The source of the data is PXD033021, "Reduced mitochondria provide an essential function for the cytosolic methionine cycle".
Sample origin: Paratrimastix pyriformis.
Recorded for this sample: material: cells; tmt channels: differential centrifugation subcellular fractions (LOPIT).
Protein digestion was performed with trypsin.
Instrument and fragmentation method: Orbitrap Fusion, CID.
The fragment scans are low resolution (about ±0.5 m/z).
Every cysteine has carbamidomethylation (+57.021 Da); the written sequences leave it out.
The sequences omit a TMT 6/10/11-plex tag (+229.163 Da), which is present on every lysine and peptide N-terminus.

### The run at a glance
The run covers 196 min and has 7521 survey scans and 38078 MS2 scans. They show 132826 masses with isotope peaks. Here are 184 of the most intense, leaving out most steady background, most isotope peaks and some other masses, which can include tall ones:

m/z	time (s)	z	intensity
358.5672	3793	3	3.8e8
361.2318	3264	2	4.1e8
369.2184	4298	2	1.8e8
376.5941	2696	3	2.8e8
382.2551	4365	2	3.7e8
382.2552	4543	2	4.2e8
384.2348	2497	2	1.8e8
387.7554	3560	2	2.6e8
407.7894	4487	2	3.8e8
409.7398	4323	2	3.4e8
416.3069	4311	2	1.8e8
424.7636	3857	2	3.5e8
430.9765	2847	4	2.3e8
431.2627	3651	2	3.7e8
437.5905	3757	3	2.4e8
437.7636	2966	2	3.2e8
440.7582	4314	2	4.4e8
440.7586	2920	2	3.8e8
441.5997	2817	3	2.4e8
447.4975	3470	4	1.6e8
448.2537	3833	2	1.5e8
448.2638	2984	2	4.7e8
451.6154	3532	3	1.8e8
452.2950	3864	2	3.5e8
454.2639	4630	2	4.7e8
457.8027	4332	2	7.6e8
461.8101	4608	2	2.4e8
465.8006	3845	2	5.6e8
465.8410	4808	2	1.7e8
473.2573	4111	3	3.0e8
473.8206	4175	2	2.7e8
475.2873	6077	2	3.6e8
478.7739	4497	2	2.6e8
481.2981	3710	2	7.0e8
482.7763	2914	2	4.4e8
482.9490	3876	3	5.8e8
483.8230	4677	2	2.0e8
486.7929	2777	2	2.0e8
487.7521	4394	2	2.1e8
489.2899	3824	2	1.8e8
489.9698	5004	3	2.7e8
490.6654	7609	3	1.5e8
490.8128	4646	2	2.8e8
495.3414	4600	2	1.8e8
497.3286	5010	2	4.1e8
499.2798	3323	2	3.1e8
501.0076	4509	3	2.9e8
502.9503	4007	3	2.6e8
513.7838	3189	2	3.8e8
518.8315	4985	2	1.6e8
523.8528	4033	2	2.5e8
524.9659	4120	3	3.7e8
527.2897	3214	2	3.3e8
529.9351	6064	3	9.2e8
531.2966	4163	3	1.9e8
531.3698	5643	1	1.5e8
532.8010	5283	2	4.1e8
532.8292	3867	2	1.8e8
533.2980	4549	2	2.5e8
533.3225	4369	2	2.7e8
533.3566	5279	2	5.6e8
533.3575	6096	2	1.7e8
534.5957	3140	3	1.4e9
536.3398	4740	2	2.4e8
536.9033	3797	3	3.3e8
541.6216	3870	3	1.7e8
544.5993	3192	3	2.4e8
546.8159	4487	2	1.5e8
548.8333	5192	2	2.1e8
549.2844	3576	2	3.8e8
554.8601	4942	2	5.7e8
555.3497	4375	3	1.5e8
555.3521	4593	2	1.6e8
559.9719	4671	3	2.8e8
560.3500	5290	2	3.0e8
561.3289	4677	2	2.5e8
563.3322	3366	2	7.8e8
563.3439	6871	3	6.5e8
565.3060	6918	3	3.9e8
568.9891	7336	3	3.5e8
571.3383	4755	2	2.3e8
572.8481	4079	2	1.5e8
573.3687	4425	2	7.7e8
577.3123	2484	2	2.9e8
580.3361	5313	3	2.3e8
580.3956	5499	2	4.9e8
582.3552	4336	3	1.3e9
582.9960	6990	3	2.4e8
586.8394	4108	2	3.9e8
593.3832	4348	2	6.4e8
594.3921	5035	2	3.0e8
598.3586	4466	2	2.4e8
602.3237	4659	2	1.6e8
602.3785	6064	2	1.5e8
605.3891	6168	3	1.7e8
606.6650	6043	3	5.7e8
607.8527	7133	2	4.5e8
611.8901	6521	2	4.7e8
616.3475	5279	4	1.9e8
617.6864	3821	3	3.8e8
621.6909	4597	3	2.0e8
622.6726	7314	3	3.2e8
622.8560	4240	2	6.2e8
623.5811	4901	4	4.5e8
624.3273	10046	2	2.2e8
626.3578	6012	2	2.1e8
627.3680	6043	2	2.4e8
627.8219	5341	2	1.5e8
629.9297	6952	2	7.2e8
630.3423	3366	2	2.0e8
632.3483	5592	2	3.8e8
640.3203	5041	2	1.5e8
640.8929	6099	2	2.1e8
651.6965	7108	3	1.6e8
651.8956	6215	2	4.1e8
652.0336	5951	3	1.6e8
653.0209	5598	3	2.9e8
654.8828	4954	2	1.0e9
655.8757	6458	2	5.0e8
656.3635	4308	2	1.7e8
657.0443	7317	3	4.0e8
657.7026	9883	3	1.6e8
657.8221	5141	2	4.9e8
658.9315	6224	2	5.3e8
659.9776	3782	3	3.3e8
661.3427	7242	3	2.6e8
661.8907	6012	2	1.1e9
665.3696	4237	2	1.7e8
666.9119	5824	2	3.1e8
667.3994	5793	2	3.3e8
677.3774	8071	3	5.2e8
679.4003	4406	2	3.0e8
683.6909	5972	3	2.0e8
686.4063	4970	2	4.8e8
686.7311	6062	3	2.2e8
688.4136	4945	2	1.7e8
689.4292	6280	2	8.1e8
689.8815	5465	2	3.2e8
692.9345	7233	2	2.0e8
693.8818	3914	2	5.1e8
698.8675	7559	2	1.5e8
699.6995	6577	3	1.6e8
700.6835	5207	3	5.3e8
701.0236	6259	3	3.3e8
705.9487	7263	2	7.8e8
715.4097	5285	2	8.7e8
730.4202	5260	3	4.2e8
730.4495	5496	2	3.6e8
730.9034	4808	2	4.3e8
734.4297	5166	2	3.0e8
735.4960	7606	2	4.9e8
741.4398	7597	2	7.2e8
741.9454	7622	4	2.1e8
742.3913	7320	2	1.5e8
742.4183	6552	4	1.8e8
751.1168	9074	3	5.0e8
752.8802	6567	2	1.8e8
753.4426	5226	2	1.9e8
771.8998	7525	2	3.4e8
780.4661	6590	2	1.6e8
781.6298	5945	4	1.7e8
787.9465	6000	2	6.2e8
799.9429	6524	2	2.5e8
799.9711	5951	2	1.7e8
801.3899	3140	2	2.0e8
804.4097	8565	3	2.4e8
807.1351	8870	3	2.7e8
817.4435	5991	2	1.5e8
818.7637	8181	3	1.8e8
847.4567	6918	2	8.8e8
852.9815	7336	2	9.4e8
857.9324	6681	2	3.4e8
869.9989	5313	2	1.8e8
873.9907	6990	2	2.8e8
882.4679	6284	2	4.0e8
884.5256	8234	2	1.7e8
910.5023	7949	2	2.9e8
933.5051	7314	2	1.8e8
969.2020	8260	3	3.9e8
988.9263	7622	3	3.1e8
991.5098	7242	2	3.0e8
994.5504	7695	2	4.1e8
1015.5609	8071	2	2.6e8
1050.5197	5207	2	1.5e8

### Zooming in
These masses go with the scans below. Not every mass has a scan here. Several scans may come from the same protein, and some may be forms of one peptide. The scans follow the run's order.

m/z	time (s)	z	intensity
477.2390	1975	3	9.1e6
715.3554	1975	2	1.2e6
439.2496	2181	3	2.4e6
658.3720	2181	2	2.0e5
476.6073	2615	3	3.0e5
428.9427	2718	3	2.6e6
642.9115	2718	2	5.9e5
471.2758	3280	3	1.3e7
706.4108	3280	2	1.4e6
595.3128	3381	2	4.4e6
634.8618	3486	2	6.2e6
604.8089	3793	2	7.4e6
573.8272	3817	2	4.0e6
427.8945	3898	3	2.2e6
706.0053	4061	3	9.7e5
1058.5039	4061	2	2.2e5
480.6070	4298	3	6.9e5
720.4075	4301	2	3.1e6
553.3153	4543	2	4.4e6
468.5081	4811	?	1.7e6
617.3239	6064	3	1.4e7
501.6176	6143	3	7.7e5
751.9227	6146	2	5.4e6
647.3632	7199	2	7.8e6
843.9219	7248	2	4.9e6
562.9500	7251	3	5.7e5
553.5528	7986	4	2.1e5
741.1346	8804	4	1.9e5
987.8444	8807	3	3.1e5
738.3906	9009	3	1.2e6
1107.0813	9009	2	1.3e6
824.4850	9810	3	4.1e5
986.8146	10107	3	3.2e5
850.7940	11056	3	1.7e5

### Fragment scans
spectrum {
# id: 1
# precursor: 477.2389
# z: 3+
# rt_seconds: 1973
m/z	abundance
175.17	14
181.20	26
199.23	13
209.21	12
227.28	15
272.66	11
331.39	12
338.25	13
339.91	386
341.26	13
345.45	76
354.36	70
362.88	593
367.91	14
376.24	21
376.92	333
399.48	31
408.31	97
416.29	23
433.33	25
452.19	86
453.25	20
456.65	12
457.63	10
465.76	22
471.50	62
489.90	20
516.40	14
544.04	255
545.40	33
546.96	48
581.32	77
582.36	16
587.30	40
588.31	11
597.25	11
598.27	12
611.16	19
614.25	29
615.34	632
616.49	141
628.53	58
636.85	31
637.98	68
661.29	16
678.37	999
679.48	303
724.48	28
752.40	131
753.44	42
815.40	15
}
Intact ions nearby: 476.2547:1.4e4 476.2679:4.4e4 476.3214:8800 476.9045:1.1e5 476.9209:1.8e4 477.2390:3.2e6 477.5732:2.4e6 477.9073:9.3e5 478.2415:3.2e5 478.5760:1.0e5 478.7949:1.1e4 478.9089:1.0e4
Ions assigned: 452.19 -> y3; 581.32 -> y4; 678.37 -> y5; 339.91 -> y5^2+; 815.40 -> y6; 408.31 -> y6^2+; 362.88 -> y9^3+; 416.29 -> b2; 615.34 -> b4; 752.40 -> b5; 376.92 -> b5^2+; 546.96 -> b8^2+; 628.53 -> b9^2+; 453.25 -> y3 M+1; 582.36 -> y4 M+1; 616.49 -> b4 M+1; 679.48 -> y5 M+1; 753.44 -> b5 M+1
Interpretation: DAQAHPENYR [99%]

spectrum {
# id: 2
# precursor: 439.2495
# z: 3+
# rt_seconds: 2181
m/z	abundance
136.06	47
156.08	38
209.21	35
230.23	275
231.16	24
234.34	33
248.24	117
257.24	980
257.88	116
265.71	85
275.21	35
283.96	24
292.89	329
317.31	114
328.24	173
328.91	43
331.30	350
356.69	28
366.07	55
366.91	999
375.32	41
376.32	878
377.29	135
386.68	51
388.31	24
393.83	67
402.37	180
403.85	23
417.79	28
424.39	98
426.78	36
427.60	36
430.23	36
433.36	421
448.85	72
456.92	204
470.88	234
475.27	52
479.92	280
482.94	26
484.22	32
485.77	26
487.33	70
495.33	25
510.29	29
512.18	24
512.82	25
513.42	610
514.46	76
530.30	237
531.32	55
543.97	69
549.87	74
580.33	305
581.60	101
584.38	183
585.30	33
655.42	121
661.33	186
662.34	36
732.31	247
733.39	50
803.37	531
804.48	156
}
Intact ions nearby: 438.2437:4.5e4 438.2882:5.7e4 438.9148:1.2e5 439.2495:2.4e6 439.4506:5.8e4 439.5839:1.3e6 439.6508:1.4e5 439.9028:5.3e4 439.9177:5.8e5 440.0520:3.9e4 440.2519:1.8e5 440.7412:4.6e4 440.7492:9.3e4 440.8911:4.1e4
Ions assigned: 376.32 -> y1; 513.42 -> y2; 257.24 -> y2^2+; 584.38 -> y3; 292.89 -> y3^2+; 655.42 -> y4; 328.24 -> y4^2+; 475.27 -> y6^2+; 317.31 -> y6^3+; 530.30 -> b2; 265.71 -> b2^2+; 661.33 -> b3; 331.30 -> b3^2+; 732.31 -> b4; 366.91 -> b4^2+; 803.37 -> b5; 402.37 -> b5^2+; 470.88 -> b6^2+; 495.33 -> y2-18; 433.36 -> precursor-18^3+; 136.06 -> Imm-Y; 377.29 -> y1 M+1; 514.46 -> y2 M+1; 531.32 -> b2 M+1; 585.30 -> y3 M+1; 662.34 -> b3 M+1; 733.39 -> b4 M+1; 804.48 -> b5 M+1
Interpretation: HYMAAHK [99%]

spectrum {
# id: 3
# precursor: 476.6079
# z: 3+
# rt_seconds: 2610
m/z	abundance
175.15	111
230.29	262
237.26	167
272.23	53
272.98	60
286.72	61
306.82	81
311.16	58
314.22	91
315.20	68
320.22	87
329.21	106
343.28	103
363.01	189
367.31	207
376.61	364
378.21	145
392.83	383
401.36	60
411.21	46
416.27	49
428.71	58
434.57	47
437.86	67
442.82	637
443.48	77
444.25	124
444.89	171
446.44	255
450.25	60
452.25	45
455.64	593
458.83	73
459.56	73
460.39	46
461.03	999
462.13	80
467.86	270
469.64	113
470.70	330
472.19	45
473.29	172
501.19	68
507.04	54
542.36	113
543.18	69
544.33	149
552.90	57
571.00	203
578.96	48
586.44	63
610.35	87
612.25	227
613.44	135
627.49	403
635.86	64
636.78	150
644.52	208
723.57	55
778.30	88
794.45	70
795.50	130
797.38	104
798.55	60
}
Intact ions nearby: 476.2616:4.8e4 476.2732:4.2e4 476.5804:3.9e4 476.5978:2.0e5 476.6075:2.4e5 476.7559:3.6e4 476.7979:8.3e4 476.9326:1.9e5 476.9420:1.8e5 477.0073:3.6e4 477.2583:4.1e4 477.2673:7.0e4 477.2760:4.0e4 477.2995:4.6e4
Ions assigned: 376.61 -> y1; 473.29 -> y2; 237.26 -> y2^2+; 544.33 -> y3; 401.36 -> y5^2+; 367.31 -> b1; 627.49 -> b3; 314.22 -> b3^2+; 378.21 -> b4^2+; 442.82 -> b5^2+; 470.70 -> precursor-18^3+
Interpretation: HLM[+15.9949]QEAPK [99%]

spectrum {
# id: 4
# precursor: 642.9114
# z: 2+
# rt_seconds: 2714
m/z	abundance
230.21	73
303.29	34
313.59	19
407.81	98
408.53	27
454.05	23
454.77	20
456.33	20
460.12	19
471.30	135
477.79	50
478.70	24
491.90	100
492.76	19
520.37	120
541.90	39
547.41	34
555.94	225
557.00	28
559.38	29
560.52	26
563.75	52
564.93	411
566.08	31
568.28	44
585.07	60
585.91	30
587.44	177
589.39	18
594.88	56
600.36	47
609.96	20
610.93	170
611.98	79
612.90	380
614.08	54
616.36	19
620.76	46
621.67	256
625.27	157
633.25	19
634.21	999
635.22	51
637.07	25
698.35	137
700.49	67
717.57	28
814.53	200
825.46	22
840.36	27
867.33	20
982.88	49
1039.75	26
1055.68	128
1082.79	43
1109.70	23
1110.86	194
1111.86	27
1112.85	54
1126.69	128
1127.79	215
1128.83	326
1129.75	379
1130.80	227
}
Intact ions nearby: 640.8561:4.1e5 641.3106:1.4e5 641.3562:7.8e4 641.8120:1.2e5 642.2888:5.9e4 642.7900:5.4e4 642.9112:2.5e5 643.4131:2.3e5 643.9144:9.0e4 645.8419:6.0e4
Ions assigned: 303.29 -> y3; 471.30 -> y5; 698.35 -> y7; 587.44 -> b1; 700.49 -> b2; 814.53 -> b3; 491.90 -> b5^2+; 1039.75 -> b6; 520.37 -> b6^2+; 1110.86 -> b7; 555.94 -> b7^2+; 568.28 -> y6-17; 559.38 -> a1; 634.21 -> precursor-18^2+; 1111.86 -> b7 M+1
Interpretation: KLNPAGAR [99%]

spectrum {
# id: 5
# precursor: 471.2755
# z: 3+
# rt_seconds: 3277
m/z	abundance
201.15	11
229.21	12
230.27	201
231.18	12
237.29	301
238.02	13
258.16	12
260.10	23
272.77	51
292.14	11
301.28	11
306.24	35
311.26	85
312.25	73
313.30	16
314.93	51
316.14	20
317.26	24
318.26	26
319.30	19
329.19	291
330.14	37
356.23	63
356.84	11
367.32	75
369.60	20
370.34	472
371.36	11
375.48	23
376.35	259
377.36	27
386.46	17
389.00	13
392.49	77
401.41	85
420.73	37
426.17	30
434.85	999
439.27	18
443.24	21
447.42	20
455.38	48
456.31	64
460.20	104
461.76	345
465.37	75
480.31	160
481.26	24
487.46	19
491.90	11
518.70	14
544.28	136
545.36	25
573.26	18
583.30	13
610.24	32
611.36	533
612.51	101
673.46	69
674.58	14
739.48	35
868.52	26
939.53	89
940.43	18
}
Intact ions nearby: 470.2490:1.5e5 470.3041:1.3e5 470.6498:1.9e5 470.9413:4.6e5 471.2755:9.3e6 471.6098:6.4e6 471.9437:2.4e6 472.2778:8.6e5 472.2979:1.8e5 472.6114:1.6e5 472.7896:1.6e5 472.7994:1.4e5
Compared with scan 3, the neutral mass is about 16.00 Da lighter. Recurring here: that scan's b1, y1, y2^2+, y3 and y5^2+. Moved by the same mass, divided by the ion's charge: that scan's b3 to 611.36, b3^2+ to 306.24, b4^2+ to 370.34, b5^2+ to 434.85.
Ions assigned: 376.35 -> y1; 237.29 -> y2^2+; 544.28 -> y3; 272.77 -> y3^2+; 673.46 -> y4; 401.41 -> y5^2+; 367.32 -> b1; 480.31 -> b2; 611.36 -> b3; 306.24 -> b3^2+; 739.48 -> b4; 370.34 -> b4^2+; 868.52 -> b5; 434.85 -> b5^2+; 939.53 -> b6; 455.38 -> y2-18; 456.31 -> y2-17; 377.36 -> y1 M+1; 481.26 -> b2 M+1; 545.36 -> y3 M+1; 612.51 -> b3 M+1; 674.58 -> y4 M+1; 940.43 -> b6 M+1
Interpretation: HLMQEAPK [99%]

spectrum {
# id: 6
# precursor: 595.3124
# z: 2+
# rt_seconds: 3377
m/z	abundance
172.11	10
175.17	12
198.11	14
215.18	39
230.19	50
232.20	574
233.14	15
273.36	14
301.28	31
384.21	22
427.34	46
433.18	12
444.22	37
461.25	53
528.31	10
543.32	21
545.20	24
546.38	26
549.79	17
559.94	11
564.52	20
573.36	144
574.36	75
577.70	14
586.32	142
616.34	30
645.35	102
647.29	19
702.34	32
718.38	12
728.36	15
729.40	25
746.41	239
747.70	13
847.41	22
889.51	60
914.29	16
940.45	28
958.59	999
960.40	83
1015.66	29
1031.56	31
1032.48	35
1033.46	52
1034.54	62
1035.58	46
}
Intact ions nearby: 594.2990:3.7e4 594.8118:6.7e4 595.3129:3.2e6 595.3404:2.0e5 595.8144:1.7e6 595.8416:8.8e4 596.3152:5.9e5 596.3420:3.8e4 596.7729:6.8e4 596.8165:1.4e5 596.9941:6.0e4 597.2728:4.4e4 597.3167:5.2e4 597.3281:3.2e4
Ions assigned: 175.17 -> y1; 232.20 -> y2; 444.22 -> y4; 545.20 -> y5; 616.34 -> y6; 729.40 -> y7; 889.51 -> y8; 301.28 -> b1; 461.25 -> b2; 574.36 -> b3; 645.35 -> b4; 746.41 -> b5; 958.59 -> b7; 1015.66 -> b8; 215.18 -> y2-17; 427.34 -> y4-17; 940.45 -> b7-18; 546.38 -> a3; 586.32 -> precursor-18^2+
Interpretation: ACLATPDGR [99%]

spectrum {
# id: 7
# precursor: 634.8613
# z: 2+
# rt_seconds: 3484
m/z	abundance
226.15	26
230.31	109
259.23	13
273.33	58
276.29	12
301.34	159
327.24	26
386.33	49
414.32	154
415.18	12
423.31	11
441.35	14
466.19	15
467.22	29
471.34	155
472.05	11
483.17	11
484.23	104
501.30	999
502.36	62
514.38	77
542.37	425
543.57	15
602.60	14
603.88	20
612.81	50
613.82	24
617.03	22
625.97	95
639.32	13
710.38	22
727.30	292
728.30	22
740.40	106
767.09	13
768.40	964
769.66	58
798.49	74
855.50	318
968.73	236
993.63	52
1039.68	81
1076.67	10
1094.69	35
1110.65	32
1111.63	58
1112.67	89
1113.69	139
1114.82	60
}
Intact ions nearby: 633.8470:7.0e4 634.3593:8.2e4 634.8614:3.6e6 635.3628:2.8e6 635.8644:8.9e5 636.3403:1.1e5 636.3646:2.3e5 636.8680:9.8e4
Ions assigned: 276.29 -> y2; 501.30 -> y4; 727.30 -> y6; 798.49 -> y7; 855.50 -> y8; 968.73 -> y9; 301.34 -> b1; 414.32 -> b2; 471.34 -> b3; 542.37 -> b4; 768.40 -> b6; 993.63 -> b8; 1094.69 -> b9; 484.23 -> y4-17; 710.38 -> y6-17; 1076.67 -> b9-18; 273.33 -> a1; 514.38 -> a4; 740.40 -> a6; 625.97 -> precursor-18^2+; 415.18 -> b2 M+1; 502.36 -> y4 M+1; 728.30 -> y6 M+1
Interpretation: ALGAPEPQTR [99%]

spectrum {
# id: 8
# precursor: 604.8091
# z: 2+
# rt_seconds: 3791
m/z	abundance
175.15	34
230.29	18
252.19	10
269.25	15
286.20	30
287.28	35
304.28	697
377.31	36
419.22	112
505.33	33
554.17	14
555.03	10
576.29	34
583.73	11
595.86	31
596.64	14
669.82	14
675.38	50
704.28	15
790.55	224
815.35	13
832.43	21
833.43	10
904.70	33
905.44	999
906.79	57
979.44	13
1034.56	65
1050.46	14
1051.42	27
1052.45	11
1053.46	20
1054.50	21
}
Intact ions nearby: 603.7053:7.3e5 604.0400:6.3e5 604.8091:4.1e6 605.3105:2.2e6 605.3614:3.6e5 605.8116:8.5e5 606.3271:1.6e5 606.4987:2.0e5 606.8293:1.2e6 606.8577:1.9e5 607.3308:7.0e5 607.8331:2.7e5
Ions assigned: 175.15 -> y1; 304.28 -> y2; 419.22 -> y3; 832.43 -> y7; 377.31 -> b1; 505.33 -> b2; 790.55 -> b5; 905.44 -> b6; 1034.56 -> b7; 286.20 -> y2-18; 287.28 -> y2-17; 595.86 -> precursor-18^2+; 833.43 -> y7 M+1
Interpretation: FQGDLDER [85%]; else none of these [15%]

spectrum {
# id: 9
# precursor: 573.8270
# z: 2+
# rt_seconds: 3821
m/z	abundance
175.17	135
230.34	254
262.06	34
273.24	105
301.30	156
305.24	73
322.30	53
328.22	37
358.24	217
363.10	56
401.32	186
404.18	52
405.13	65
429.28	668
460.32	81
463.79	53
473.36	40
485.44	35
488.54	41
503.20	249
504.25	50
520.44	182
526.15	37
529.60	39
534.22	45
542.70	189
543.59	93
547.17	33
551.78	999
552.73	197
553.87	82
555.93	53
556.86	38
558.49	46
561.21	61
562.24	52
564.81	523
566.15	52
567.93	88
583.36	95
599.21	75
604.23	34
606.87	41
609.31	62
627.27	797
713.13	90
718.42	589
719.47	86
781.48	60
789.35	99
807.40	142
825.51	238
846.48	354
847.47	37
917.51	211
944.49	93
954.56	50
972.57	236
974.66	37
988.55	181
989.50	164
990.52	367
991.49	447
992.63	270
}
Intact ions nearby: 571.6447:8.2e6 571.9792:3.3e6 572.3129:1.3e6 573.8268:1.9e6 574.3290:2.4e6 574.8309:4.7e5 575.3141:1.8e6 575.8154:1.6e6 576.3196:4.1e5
Ions assigned: 175.17 -> y1; 322.30 -> y2; 520.44 -> y4; 718.42 -> y6; 789.35 -> y7; 846.48 -> y8; 301.30 -> b1; 358.24 -> b2; 429.28 -> b3; 627.27 -> b5; 825.51 -> b7; 972.57 -> b8; 305.24 -> y2-17; 503.20 -> y4-17; 609.31 -> b5-18; 807.40 -> b7-18; 954.56 -> b8-18; 273.24 -> a1; 401.32 -> a3; 564.81 -> precursor-18^2+; 504.25 -> y4-17 M+1; 719.47 -> y6 M+1; 847.47 -> y8 M+1
Interpretation: AGAPTPTFR [95%]

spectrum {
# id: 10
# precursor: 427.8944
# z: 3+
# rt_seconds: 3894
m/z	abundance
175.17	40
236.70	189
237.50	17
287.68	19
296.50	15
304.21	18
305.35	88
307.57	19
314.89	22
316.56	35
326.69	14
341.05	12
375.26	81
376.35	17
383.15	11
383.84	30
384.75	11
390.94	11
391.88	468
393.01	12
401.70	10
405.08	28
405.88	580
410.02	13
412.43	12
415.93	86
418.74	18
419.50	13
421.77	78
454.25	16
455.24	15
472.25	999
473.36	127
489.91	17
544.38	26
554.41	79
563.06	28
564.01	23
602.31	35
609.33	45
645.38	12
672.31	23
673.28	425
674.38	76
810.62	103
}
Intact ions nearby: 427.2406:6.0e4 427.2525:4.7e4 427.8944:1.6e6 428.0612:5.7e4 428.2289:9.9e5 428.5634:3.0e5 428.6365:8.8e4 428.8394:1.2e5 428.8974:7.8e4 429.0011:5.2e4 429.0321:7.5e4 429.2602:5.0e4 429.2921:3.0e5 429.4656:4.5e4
Ions assigned: 175.17 -> y1; 375.26 -> y3; 472.25 -> y4; 236.70 -> y4^2+; 609.33 -> y5; 305.35 -> y5^2+; 602.31 -> b2; 673.28 -> b3; 810.62 -> b4; 405.88 -> b4^2+; 554.41 -> b7^2+; 376.35 -> y3 M+1; 473.36 -> y4 M+1; 674.38 -> b3 M+1
Interpretation: WWAHPAER [99%]

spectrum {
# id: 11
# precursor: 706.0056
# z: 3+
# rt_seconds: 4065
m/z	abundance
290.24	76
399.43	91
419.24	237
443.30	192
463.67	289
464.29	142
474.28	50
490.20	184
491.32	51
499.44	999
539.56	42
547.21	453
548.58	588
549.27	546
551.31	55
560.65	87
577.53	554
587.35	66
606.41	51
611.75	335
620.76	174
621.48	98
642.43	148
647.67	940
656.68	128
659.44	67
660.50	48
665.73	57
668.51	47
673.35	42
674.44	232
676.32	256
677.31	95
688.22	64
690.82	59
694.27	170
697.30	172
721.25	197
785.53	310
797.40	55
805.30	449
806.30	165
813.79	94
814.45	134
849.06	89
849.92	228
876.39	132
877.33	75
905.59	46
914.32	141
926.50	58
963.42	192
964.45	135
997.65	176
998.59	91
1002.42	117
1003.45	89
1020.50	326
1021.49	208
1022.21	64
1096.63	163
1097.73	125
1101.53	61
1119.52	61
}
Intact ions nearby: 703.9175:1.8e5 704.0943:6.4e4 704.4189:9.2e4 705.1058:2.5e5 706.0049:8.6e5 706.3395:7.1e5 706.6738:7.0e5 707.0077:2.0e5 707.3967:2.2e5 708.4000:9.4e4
Ions assigned: 290.24 -> y2; 419.24 -> y3; 490.20 -> y4; 547.21 -> y5; 676.32 -> y6; 805.30 -> y7; 876.39 -> y8; 963.42 -> y9; 1020.50 -> y10; 1119.52 -> y11; 560.65 -> y11^2+; 443.30 -> b3; 668.51 -> b6; 797.40 -> b7; 926.50 -> b8; 997.65 -> b9; 499.44 -> b9^2+; 1096.63 -> b10; 548.58 -> b10^2+; 577.53 -> b11^2+; 620.76 -> b12^2+; 656.68 -> b13^2+; 721.25 -> b14^2+; 785.53 -> b15^2+; 813.79 -> b16^2+; 914.32 -> b18^2+; 1101.53 -> y11-18; 551.31 -> y11-18^2+; 611.75 -> b12-18^2+; 647.67 -> b13-18^2+; 491.32 -> y4 M+1; 677.31 -> y6 M+1; 806.30 -> y7 M+1; 877.33 -> y8 M+1; 964.45 -> y9 M+1; 998.59 -> b9 M+1; 1021.49 -> y10 M+1; 1097.73 -> b10 M+1
Interpretation: AAAPAGEEAVGSAEEGAEDR [99%]

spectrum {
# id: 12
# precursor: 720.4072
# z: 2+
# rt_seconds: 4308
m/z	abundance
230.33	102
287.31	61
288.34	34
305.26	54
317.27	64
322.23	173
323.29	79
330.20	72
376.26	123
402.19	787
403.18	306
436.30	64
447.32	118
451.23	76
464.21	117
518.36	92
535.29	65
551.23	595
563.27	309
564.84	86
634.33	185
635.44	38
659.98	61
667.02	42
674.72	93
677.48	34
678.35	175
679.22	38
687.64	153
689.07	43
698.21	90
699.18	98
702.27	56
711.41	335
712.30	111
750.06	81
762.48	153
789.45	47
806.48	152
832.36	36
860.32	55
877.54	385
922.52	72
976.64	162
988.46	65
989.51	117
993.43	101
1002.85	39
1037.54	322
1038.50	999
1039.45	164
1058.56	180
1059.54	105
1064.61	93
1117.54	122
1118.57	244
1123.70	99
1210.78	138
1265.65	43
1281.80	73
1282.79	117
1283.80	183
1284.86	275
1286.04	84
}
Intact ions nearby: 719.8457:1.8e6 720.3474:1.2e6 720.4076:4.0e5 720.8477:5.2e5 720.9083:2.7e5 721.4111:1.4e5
Ions assigned: 376.26 -> y1; 447.32 -> y2; 518.36 -> y3; 678.35 -> y4; 806.48 -> y5; 877.54 -> y6; 976.64 -> y7; 1123.70 -> y8; 317.27 -> b1; 464.21 -> b2; 563.27 -> b3; 634.33 -> b4; 762.48 -> b5; 922.52 -> b6; 993.43 -> b7; 1064.61 -> b8; 789.45 -> y5-17; 436.30 -> a2; 535.29 -> a3; 711.41 -> precursor-18^2+; 635.44 -> b4 M+1; 679.22 -> y4 M+1
Interpretation: SFVAQCAAK [99%]

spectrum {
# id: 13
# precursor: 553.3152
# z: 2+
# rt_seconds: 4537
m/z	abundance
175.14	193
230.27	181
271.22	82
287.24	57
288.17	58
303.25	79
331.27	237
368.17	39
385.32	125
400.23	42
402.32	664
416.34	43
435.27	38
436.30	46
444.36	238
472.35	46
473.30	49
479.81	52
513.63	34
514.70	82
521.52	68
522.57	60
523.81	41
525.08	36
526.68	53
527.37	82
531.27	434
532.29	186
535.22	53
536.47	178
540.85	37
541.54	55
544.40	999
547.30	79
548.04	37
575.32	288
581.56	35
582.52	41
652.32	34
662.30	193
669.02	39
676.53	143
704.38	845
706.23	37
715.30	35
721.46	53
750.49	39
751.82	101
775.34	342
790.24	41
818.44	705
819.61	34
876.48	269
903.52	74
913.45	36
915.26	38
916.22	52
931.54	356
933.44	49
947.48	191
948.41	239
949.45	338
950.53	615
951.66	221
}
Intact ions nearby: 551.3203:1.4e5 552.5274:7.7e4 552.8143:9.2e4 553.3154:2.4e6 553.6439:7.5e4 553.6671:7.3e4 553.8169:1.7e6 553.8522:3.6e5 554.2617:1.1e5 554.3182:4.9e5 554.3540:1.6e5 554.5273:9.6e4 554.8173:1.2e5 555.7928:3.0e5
Ions assigned: 175.14 -> y1; 288.17 -> y2; 402.32 -> y3; 531.27 -> y4; 662.30 -> y5; 775.34 -> y6; 331.27 -> b1; 444.36 -> b2; 575.32 -> b3; 704.38 -> b4; 818.44 -> b5; 931.54 -> b6; 271.22 -> y2-17; 385.32 -> y3-17; 913.45 -> b6-18; 303.25 -> a1; 416.34 -> a2; 547.30 -> a3; 903.52 -> a6; 544.40 -> precursor-18^2+; 532.29 -> y4 M+1; 819.61 -> b5 M+1
Interpretation: TIMENLR [99%]

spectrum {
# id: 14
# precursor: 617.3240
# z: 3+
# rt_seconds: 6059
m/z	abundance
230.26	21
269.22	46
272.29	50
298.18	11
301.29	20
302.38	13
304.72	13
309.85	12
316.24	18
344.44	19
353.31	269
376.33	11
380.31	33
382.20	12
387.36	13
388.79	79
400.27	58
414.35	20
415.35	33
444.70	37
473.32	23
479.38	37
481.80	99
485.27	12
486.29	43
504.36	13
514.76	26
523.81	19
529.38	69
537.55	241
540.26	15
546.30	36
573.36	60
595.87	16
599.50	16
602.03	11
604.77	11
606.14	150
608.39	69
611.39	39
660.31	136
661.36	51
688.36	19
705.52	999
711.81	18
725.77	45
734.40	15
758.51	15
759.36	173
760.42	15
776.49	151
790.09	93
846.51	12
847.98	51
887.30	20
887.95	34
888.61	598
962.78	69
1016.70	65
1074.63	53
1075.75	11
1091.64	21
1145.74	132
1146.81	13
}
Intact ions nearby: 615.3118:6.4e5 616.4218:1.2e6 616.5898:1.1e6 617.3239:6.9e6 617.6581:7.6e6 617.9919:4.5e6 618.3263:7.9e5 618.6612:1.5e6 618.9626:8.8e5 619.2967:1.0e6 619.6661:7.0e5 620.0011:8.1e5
Ions assigned: 272.29 -> y2; 400.27 -> y3; 269.22 -> y4^2+; 608.39 -> y5; 705.52 -> y6; 353.31 -> y6^2+; 776.49 -> y7; 388.79 -> y7^2+; 481.80 -> y8^2+; 1091.64 -> y9; 546.30 -> y9^2+; 414.35 -> b2; 529.38 -> b3; 660.31 -> b4; 759.36 -> b5; 888.61 -> b6; 1074.63 -> b7; 1145.74 -> b8; 573.36 -> b8^2+; 790.09 -> b12^2+; 537.55 -> y4 or y9-18^2+; 760.42 -> b5 M+1; 1075.75 -> b7 M+1; 1146.81 -> b8 M+1
Interpretation: IADMVEWAPAHQPR [99%]

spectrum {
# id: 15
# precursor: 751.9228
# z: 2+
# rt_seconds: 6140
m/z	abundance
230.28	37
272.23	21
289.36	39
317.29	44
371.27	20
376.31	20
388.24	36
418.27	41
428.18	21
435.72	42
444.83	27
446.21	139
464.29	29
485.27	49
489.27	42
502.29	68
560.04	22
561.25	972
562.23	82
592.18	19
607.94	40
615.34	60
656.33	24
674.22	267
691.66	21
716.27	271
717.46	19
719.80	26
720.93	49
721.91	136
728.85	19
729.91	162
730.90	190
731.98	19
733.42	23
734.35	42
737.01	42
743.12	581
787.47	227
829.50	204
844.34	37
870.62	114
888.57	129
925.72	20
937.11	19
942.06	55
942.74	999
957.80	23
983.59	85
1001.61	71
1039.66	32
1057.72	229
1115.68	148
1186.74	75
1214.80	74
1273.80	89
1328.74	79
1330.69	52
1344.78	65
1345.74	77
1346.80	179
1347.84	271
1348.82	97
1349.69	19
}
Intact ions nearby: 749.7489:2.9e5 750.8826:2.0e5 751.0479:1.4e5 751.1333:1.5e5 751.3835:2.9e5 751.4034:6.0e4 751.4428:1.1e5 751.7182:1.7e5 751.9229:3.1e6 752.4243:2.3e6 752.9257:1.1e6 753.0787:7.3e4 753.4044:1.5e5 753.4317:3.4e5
Ions assigned: 388.24 -> y4; 502.29 -> y5; 615.34 -> y6; 716.27 -> y7; 829.50 -> y8; 942.74 -> y9; 1057.72 -> y10; 317.29 -> b1; 446.21 -> b2; 561.25 -> b3; 674.22 -> b4; 787.47 -> b5; 888.57 -> b6; 1001.61 -> b7; 1115.68 -> b8; 1214.80 -> b9; 1328.74 -> b11; 272.23 -> y3-17; 371.27 -> y4-17; 485.27 -> y5-17; 1039.66 -> y10-18; 428.18 -> b2-18; 656.33 -> b4-18; 870.62 -> b6-18; 983.59 -> b7-18; 418.27 -> a2; 743.12 -> precursor-18^2+; 562.23 -> b3 M+1; 717.46 -> y7 M+1
Interpretation: SEDIITLNVGGR [99%]

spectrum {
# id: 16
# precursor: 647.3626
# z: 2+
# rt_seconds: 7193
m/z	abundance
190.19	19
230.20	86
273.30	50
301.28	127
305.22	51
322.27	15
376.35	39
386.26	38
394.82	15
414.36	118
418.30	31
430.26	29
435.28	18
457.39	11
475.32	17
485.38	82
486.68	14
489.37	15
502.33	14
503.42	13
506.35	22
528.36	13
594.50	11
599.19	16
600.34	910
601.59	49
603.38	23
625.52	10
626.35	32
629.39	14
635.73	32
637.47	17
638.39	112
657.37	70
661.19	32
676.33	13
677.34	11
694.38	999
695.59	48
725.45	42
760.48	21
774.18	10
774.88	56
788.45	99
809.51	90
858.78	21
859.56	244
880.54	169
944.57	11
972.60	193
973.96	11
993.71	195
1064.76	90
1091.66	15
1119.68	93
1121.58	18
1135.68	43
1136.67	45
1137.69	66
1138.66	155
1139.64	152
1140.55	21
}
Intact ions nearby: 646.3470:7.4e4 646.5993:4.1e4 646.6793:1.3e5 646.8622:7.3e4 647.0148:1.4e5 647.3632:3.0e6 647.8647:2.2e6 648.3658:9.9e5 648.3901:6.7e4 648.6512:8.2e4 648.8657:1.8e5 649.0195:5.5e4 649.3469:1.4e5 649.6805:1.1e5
Ions assigned: 322.27 -> y2; 506.35 -> y4; 694.38 -> y6; 809.51 -> y7; 880.54 -> y8; 993.71 -> y9; 301.28 -> b1; 414.36 -> b2; 485.38 -> b3; 600.34 -> b4; 657.37 -> b5; 788.45 -> b6; 859.56 -> b7; 972.60 -> b8; 1119.68 -> b9; 305.22 -> y2-17; 418.30 -> y3-17; 273.30 -> a1; 386.26 -> a2; 760.48 -> a6; 638.39 -> precursor-18^2+
Interpretation: ALADGMALFR [99%]

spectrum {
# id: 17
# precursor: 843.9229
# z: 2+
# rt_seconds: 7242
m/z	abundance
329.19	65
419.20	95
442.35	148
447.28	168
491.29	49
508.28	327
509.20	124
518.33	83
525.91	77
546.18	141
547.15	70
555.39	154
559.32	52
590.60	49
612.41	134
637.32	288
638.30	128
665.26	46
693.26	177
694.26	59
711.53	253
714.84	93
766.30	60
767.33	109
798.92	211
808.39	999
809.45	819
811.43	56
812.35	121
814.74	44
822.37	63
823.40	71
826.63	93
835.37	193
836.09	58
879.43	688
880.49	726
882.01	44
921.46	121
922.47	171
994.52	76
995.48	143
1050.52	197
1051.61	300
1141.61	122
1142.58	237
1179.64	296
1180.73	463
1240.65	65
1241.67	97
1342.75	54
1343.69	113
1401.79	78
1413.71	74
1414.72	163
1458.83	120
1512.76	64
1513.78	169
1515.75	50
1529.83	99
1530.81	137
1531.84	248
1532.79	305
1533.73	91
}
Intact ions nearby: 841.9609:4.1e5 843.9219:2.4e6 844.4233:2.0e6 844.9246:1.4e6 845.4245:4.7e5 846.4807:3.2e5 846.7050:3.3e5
Ions assigned: 508.28 -> y4; 637.32 -> y5; 766.30 -> y6; 879.43 -> y7; 994.52 -> y8; 1141.61 -> y9; 1240.65 -> y10; 447.28 -> b2; 546.18 -> b3; 693.26 -> b4; 808.39 -> b5; 921.46 -> b6; 1050.52 -> b7; 1179.64 -> b8; 1342.75 -> b9; 1413.71 -> b10; 1512.76 -> b11; 491.29 -> y4-17; 419.20 -> a2; 518.33 -> a3; 665.26 -> a4; 509.20 -> y4 M+1; 638.30 -> y5 M+1; 694.26 -> b4 M+1
Interpretation: GCVFDIEEYAVR [99%]

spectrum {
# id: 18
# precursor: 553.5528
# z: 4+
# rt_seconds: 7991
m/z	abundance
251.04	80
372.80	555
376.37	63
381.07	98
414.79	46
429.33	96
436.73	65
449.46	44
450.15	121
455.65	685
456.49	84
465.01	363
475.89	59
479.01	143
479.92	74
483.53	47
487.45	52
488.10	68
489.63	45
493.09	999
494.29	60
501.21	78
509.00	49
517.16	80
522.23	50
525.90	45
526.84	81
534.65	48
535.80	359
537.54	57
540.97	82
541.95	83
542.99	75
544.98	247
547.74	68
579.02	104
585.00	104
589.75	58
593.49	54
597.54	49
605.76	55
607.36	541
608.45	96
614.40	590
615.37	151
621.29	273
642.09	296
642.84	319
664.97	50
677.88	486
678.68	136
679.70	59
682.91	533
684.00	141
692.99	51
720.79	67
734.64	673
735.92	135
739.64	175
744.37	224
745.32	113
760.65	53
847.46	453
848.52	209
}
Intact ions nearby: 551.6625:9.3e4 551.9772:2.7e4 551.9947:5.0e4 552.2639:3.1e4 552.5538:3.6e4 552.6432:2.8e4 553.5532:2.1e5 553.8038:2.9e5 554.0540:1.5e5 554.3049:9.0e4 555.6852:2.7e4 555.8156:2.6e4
Ions assigned: 607.36 -> y4; 744.37 -> y5; 429.33 -> y6^2+; 465.01 -> y7^2+; 522.23 -> y8^2+; 614.40 -> y10^2+; 682.91 -> y11^2+; 455.65 -> y11^3+; 739.64 -> y12^2+; 621.29 -> b3; 847.46 -> b5; 585.00 -> b8^2+; 642.84 -> b9^2+; 677.88 -> b10^2+; 734.64 -> b11^2+; 535.80 -> b12^3+; 493.09 -> y3 or b6^2+; 608.45 -> y4 M+1; 745.32 -> y5 M+1; 848.52 -> b5 M+1
Interpretation: DLYLLHLADAIHNW[+3.9949]QR [85%]; else none of these [15%]

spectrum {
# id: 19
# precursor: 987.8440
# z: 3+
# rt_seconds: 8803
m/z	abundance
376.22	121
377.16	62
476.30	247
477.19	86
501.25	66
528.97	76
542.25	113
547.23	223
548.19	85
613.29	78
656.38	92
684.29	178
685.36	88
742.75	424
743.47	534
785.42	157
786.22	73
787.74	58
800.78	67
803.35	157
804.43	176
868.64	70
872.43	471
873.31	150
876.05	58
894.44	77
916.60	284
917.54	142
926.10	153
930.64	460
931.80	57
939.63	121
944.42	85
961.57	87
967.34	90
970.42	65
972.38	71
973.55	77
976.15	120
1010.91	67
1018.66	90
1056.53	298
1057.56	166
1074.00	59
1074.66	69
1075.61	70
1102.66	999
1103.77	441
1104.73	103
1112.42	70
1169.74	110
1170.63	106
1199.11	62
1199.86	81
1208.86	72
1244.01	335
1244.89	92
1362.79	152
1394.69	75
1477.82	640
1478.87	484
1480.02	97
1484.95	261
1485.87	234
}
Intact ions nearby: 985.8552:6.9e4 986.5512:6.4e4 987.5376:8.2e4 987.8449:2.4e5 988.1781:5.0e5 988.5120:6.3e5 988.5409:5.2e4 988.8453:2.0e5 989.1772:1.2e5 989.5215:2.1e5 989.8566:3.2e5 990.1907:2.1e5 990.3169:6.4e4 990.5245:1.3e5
Ions assigned: 476.30 -> y4; 547.23 -> y5; 684.29 -> y6; 785.42 -> y7; 872.43 -> y8; 1056.53 -> y10; 528.97 -> y10^2+; 1169.74 -> y11; 742.75 -> y14^2+; 930.64 -> y17^2+; 542.25 -> b3; 656.38 -> b4; 803.35 -> b5; 916.60 -> b6; 973.55 -> b7; 1102.66 -> b8; 1362.79 -> b10; 1477.82 -> b11; 1244.01 -> b21^2+; 1394.69 -> b24^2+; 944.42 -> b15-18^2+; 1199.11 -> b20-18^2+; 1074.66 -> a8; 477.19 -> y4 M+1; 548.19 -> y5 M+1; 685.36 -> y6 M+1; 786.22 -> y7 M+1; 873.31 -> y8 M+1; 917.54 -> b6 M+1; 1057.56 -> y10 M+1; 1103.77 -> b8 M+1; 1478.87 -> b11 M+1
Interpretation: AQLNFLGEPYDPSMLAISTHAPFGR [99%]

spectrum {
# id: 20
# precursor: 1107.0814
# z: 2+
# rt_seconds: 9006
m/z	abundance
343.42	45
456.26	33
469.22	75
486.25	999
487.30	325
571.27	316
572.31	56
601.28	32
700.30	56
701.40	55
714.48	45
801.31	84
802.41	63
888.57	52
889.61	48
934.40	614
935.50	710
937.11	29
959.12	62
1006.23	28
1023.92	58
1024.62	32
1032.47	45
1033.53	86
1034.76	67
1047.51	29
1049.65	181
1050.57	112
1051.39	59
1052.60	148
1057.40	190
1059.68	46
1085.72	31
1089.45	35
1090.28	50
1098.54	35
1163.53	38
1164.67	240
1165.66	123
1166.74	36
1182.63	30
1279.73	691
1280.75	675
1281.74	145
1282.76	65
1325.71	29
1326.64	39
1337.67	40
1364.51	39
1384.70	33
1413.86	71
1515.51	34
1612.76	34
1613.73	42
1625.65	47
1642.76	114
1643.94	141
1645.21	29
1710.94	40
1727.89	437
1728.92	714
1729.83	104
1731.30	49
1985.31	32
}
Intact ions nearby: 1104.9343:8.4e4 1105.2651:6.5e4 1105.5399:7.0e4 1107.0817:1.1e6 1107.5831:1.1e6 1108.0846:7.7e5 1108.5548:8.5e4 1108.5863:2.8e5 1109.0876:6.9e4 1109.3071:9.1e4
Ions assigned: 486.25 -> y4; 601.28 -> y5; 714.48 -> y6; 934.40 -> y8; 1049.65 -> y9; 1325.71 -> y11; 1642.76 -> y14; 343.42 -> b1; 456.26 -> b2; 571.27 -> b3; 700.30 -> b4; 801.31 -> b5; 888.57 -> b6; 1164.67 -> b8; 1279.73 -> b9; 1612.76 -> b12; 1727.89 -> b13; 469.22 -> y4-17; 1032.47 -> y9-17; 1625.65 -> y14-17; 1033.53 -> b7-18; 1710.94 -> b13-17; 487.30 -> y4 M+1; 572.31 -> b3 M+1; 1050.57 -> y9 M+1; 1165.66 -> b8 M+1; 1280.75 -> b9 M+1; 1613.73 -> b12 M+1; 1643.94 -> y14 M+1
Interpretation: LLDETSYLN[+0.9840]GYIDPLTR [99%]

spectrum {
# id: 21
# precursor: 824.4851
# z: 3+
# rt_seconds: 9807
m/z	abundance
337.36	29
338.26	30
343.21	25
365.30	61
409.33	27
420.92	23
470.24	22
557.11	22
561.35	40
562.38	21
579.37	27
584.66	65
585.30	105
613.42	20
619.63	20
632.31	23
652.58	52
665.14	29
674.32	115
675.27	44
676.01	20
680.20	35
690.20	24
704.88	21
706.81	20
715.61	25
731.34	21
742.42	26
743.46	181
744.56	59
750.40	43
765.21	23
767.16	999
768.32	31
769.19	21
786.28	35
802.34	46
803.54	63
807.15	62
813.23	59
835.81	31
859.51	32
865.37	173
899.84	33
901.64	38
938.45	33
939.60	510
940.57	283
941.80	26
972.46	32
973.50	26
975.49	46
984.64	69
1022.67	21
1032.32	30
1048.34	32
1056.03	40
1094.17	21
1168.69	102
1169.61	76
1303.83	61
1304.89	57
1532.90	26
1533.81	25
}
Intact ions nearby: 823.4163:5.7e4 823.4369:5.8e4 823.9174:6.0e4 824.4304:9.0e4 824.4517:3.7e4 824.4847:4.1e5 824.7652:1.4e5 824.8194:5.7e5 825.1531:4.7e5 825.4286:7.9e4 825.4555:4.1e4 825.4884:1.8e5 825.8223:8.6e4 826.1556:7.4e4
Ions assigned: 343.21 -> y3; 674.32 -> y6; 802.34 -> y7; 901.64 -> y8; 972.46 -> y9; 1168.69 -> y11; 585.30 -> y11^2+; 1532.90 -> y15; 767.16 -> y15^2+; 865.37 -> y17^2+; 743.46 -> b5; 939.60 -> b7; 1303.83 -> b11; 652.58 -> b11^2+; 675.27 -> y6 M+1; 744.56 -> b5 M+1; 940.57 -> b7 M+1; 1169.61 -> y11 M+1; 1304.89 -> b11 M+1; 1533.81 -> y15 M+1
Interpretation: GFPLVPVPGPIPVAVQPSFPAR [90%]

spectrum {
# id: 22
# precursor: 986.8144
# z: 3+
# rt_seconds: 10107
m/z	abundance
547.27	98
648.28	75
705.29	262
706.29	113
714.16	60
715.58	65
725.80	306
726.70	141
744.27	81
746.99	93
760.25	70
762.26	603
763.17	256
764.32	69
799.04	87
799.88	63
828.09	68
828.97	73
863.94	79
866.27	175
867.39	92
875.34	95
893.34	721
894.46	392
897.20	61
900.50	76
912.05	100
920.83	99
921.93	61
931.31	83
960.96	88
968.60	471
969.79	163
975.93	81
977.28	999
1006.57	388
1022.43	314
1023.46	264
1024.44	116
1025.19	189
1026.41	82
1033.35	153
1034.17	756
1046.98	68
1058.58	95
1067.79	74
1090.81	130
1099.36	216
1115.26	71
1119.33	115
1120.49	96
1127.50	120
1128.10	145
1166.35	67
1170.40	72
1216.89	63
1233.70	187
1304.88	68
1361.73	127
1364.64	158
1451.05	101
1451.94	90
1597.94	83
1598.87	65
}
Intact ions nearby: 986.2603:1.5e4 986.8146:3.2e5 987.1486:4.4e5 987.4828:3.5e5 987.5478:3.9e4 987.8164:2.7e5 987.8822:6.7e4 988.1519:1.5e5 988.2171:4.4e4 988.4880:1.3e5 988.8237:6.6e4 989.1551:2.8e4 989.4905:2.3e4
Ions assigned: 547.27 -> y5; 648.28 -> y6; 705.29 -> y7; 762.26 -> y8; 893.34 -> y9; 1006.57 -> y10; 1119.33 -> y11; 1233.70 -> y12; 1361.73 -> y13; 897.20 -> y17^2+; 1046.98 -> y21^2+; 866.27 -> b5; 1022.43 -> b7; 1166.35 -> b9; 725.80 -> b12^2+; 1597.94 -> b13; 920.83 -> b15^2+; 977.28 -> b16^2+; 1033.35 -> b17^2+; 1099.36 -> b18^2+; 1127.50 -> b19^2+; 1364.64 -> b24^2+; 744.27 -> y8-18; 875.34 -> y9-18; 706.29 -> y7 M+1; 763.17 -> y8 M+1; 867.39 -> b5 M+1; 894.46 -> y9 M+1; 1120.49 -> y11 M+1; 1598.87 -> b13 M+1
Interpretation: SFSWEGVGSGNLFQNLIMGGTDEAGR [99%]

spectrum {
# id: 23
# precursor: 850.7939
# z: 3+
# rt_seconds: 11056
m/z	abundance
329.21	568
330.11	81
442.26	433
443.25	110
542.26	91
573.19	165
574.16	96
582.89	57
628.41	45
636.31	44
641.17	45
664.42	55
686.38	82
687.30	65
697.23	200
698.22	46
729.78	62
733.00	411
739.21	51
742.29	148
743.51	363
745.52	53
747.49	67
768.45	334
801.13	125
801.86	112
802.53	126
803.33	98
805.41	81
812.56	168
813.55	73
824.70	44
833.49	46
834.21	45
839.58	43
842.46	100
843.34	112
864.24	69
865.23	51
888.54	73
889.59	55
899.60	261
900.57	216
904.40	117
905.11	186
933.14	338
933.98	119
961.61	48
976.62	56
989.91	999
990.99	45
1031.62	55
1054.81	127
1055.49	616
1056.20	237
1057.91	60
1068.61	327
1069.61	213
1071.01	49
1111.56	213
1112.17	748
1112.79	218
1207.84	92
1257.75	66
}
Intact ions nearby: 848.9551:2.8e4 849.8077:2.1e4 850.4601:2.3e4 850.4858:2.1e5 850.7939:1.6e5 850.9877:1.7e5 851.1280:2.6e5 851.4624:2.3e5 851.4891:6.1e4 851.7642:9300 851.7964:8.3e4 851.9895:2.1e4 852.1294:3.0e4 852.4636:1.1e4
Ions assigned: 329.21 -> y3; 442.26 -> y4; 573.19 -> y5; 686.38 -> y6; 743.51 -> y7; 842.46 -> y8; 742.29 -> y14^2+; 664.42 -> b3; 1068.61 -> b7; 805.41 -> b12^2+; 904.40 -> b14^2+; 933.14 -> b15^2+; 989.91 -> b16^2+; 1055.49 -> b17^2+; 1111.56 -> b18^2+; 733.00 -> y14-18^2+; 747.49 -> b4-18; 636.31 -> a3; 443.25 -> y4 M+1; 1069.61 -> b7 M+1
Interpretation: WFTTVGFPETVDVVGIMIPGR [99%]

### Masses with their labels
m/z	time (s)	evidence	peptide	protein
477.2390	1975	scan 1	DAQAHPENYR	4-hydroxyphenylacetate decarboxylase-activating enzyme fusion protein (A0ABQ8UUK9)
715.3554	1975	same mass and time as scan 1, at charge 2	DAQAHPENYR	4-hydroxyphenylacetate decarboxylase-activating enzyme fusion protein (A0ABQ8UUK9)
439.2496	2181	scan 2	HYMAAHK	4-hydroxyphenylacetate decarboxylase-activating enzyme fusion protein (A0ABQ8UUK9)
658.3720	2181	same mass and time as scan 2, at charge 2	HYMAAHK	4-hydroxyphenylacetate decarboxylase-activating enzyme fusion protein (A0ABQ8UUK9)
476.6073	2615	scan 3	HLM[+15.9949]QEAPK	4-hydroxyphenylacetate decarboxylase-activating enzyme fusion protein (A0ABQ8UUK9)
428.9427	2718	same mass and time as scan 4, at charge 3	KLNPAGAR	Uncharacterized protein (A0ABQ8UB17)
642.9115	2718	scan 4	KLNPAGAR	Uncharacterized protein (A0ABQ8UB17)
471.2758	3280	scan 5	HLMQEAPK	4-hydroxyphenylacetate decarboxylase-activating enzyme fusion protein (A0ABQ8UUK9)
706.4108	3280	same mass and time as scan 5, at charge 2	HLMQEAPK	4-hydroxyphenylacetate decarboxylase-activating enzyme fusion protein (A0ABQ8UUK9)
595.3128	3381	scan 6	ACLATPDGR	4-hydroxyphenylacetate decarboxylase-activating enzyme fusion protein (A0ABQ8UUK9)
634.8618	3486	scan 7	ALGAPEPQTR	4-hydroxyphenylacetate decarboxylase-activating enzyme fusion protein (A0ABQ8UUK9)
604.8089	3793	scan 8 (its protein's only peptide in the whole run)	FQGDLDER	Alkylbase DNA N-glycosylase (A0ABQ8UIN2) (rests on one peptide)
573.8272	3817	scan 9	AGAPTPTFR	Gramicidin biosynthesis protein (A0ABQ8UL74)
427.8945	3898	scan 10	WWAHPAER	K+ channel tetramerization subfamily protein (A0ABQ8ULB0)
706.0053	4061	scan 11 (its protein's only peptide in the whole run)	AAAPAGEEAVGSAEEGAEDR	Uncharacterized protein (A0ABQ8UU16) (rests on one peptide)
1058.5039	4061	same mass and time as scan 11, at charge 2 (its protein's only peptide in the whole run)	AAAPAGEEAVGSAEEGAEDR	Uncharacterized protein (A0ABQ8UU16) (rests on one peptide)
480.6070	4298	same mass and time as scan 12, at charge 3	SFVAQCAAK	4-hydroxyphenylacetate decarboxylase-activating enzyme fusion protein (A0ABQ8UUK9)
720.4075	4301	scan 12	SFVAQCAAK	4-hydroxyphenylacetate decarboxylase-activating enzyme fusion protein (A0ABQ8UUK9)
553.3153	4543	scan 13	TIMENLR	4-hydroxyphenylacetate decarboxylase-activating enzyme fusion protein (A0ABQ8UUK9)
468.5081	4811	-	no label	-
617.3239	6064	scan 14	IADMVEWAPAHQPR	4-hydroxyphenylacetate decarboxylase-activating enzyme fusion protein (A0ABQ8UUK9)
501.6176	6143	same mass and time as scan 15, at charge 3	SEDIITLNVGGR	K+ channel tetramerization subfamily protein (A0ABQ8ULB0)
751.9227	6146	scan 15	SEDIITLNVGGR	K+ channel tetramerization subfamily protein (A0ABQ8ULB0)
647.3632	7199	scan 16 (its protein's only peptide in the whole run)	ALADGMALFR	2'-phosphotransferase (A0ABQ8V0V5) (rests on one peptide)
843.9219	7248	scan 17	GCVFDIEEYAVR	4-hydroxyphenylacetate decarboxylase-activating enzyme fusion protein (A0ABQ8UUK9)
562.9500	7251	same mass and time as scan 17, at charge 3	GCVFDIEEYAVR	4-hydroxyphenylacetate decarboxylase-activating enzyme fusion protein (A0ABQ8UUK9)
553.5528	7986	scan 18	DLYLLHLADAIHNW[+3.9949]QR	4-hydroxyphenylacetate decarboxylase-activating enzyme fusion protein (A0ABQ8UUK9)
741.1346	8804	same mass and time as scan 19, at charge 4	AQLNFLGEPYDPSMLAISTHAPFGR	4-hydroxyphenylacetate decarboxylase-activating enzyme fusion protein (A0ABQ8UUK9)
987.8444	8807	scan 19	AQLNFLGEPYDPSMLAISTHAPFGR	4-hydroxyphenylacetate decarboxylase-activating enzyme fusion protein (A0ABQ8UUK9)
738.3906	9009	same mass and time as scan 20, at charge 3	LLDETSYLN[+0.9840]GYIDPLTR	Uncharacterized protein (A0ABQ8UB17)
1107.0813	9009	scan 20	LLDETSYLN[+0.9840]GYIDPLTR	Uncharacterized protein (A0ABQ8UB17)
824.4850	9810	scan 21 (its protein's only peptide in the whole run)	GFPLVPVPGPIPVAVQPSFPAR	NAD-dependent protein deacetylase Sirt2 (A0ABQ8UQV6) (rests on one peptide)
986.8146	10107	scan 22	SFSWEGVGSGNLFQNLIMGGTDEAGR	4-hydroxyphenylacetate decarboxylase-activating enzyme fusion protein (A0ABQ8UUK9)
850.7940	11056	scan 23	WFTTVGFPETVDVVGIMIPGR	Gramicidin biosynthesis protein (A0ABQ8UL74)

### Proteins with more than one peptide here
- Scans 1, 2, 3, 5, 6, 7, 12, 13, 14, 17, 18, 19 and 22: 12 peptides of 4-hydroxyphenylacetate decarboxylase-activating enzyme fusion protein (PAPYR_2001, A0ABQ8UUK9). These scans cover residues 16-22, 260-273, 344-369, 506-521, 610-617, 642-675, 762-771, 830-851, 986-994 and 1046-1052 of its 1169 residues.
- Scans 4 and 20: 2 peptides of Uncharacterized protein (PAPYR_9879, A0ABQ8UB17). These scans cover residues 71-87 and 661-668 of its 867 residues.
- Scans 9 and 23: 2 peptides of Gramicidin biosynthesis protein (PAPYR_4027, A0ABQ8UL74). These scans cover residues 16-24 and 42-62 of its 263 residues.
- Scans 10 and 15: 2 peptides of K+ channel tetramerization subfamily protein (PAPYR_6096, A0ABQ8ULB0). These scans cover residues 29-40 and 99-106 of its 306 residues.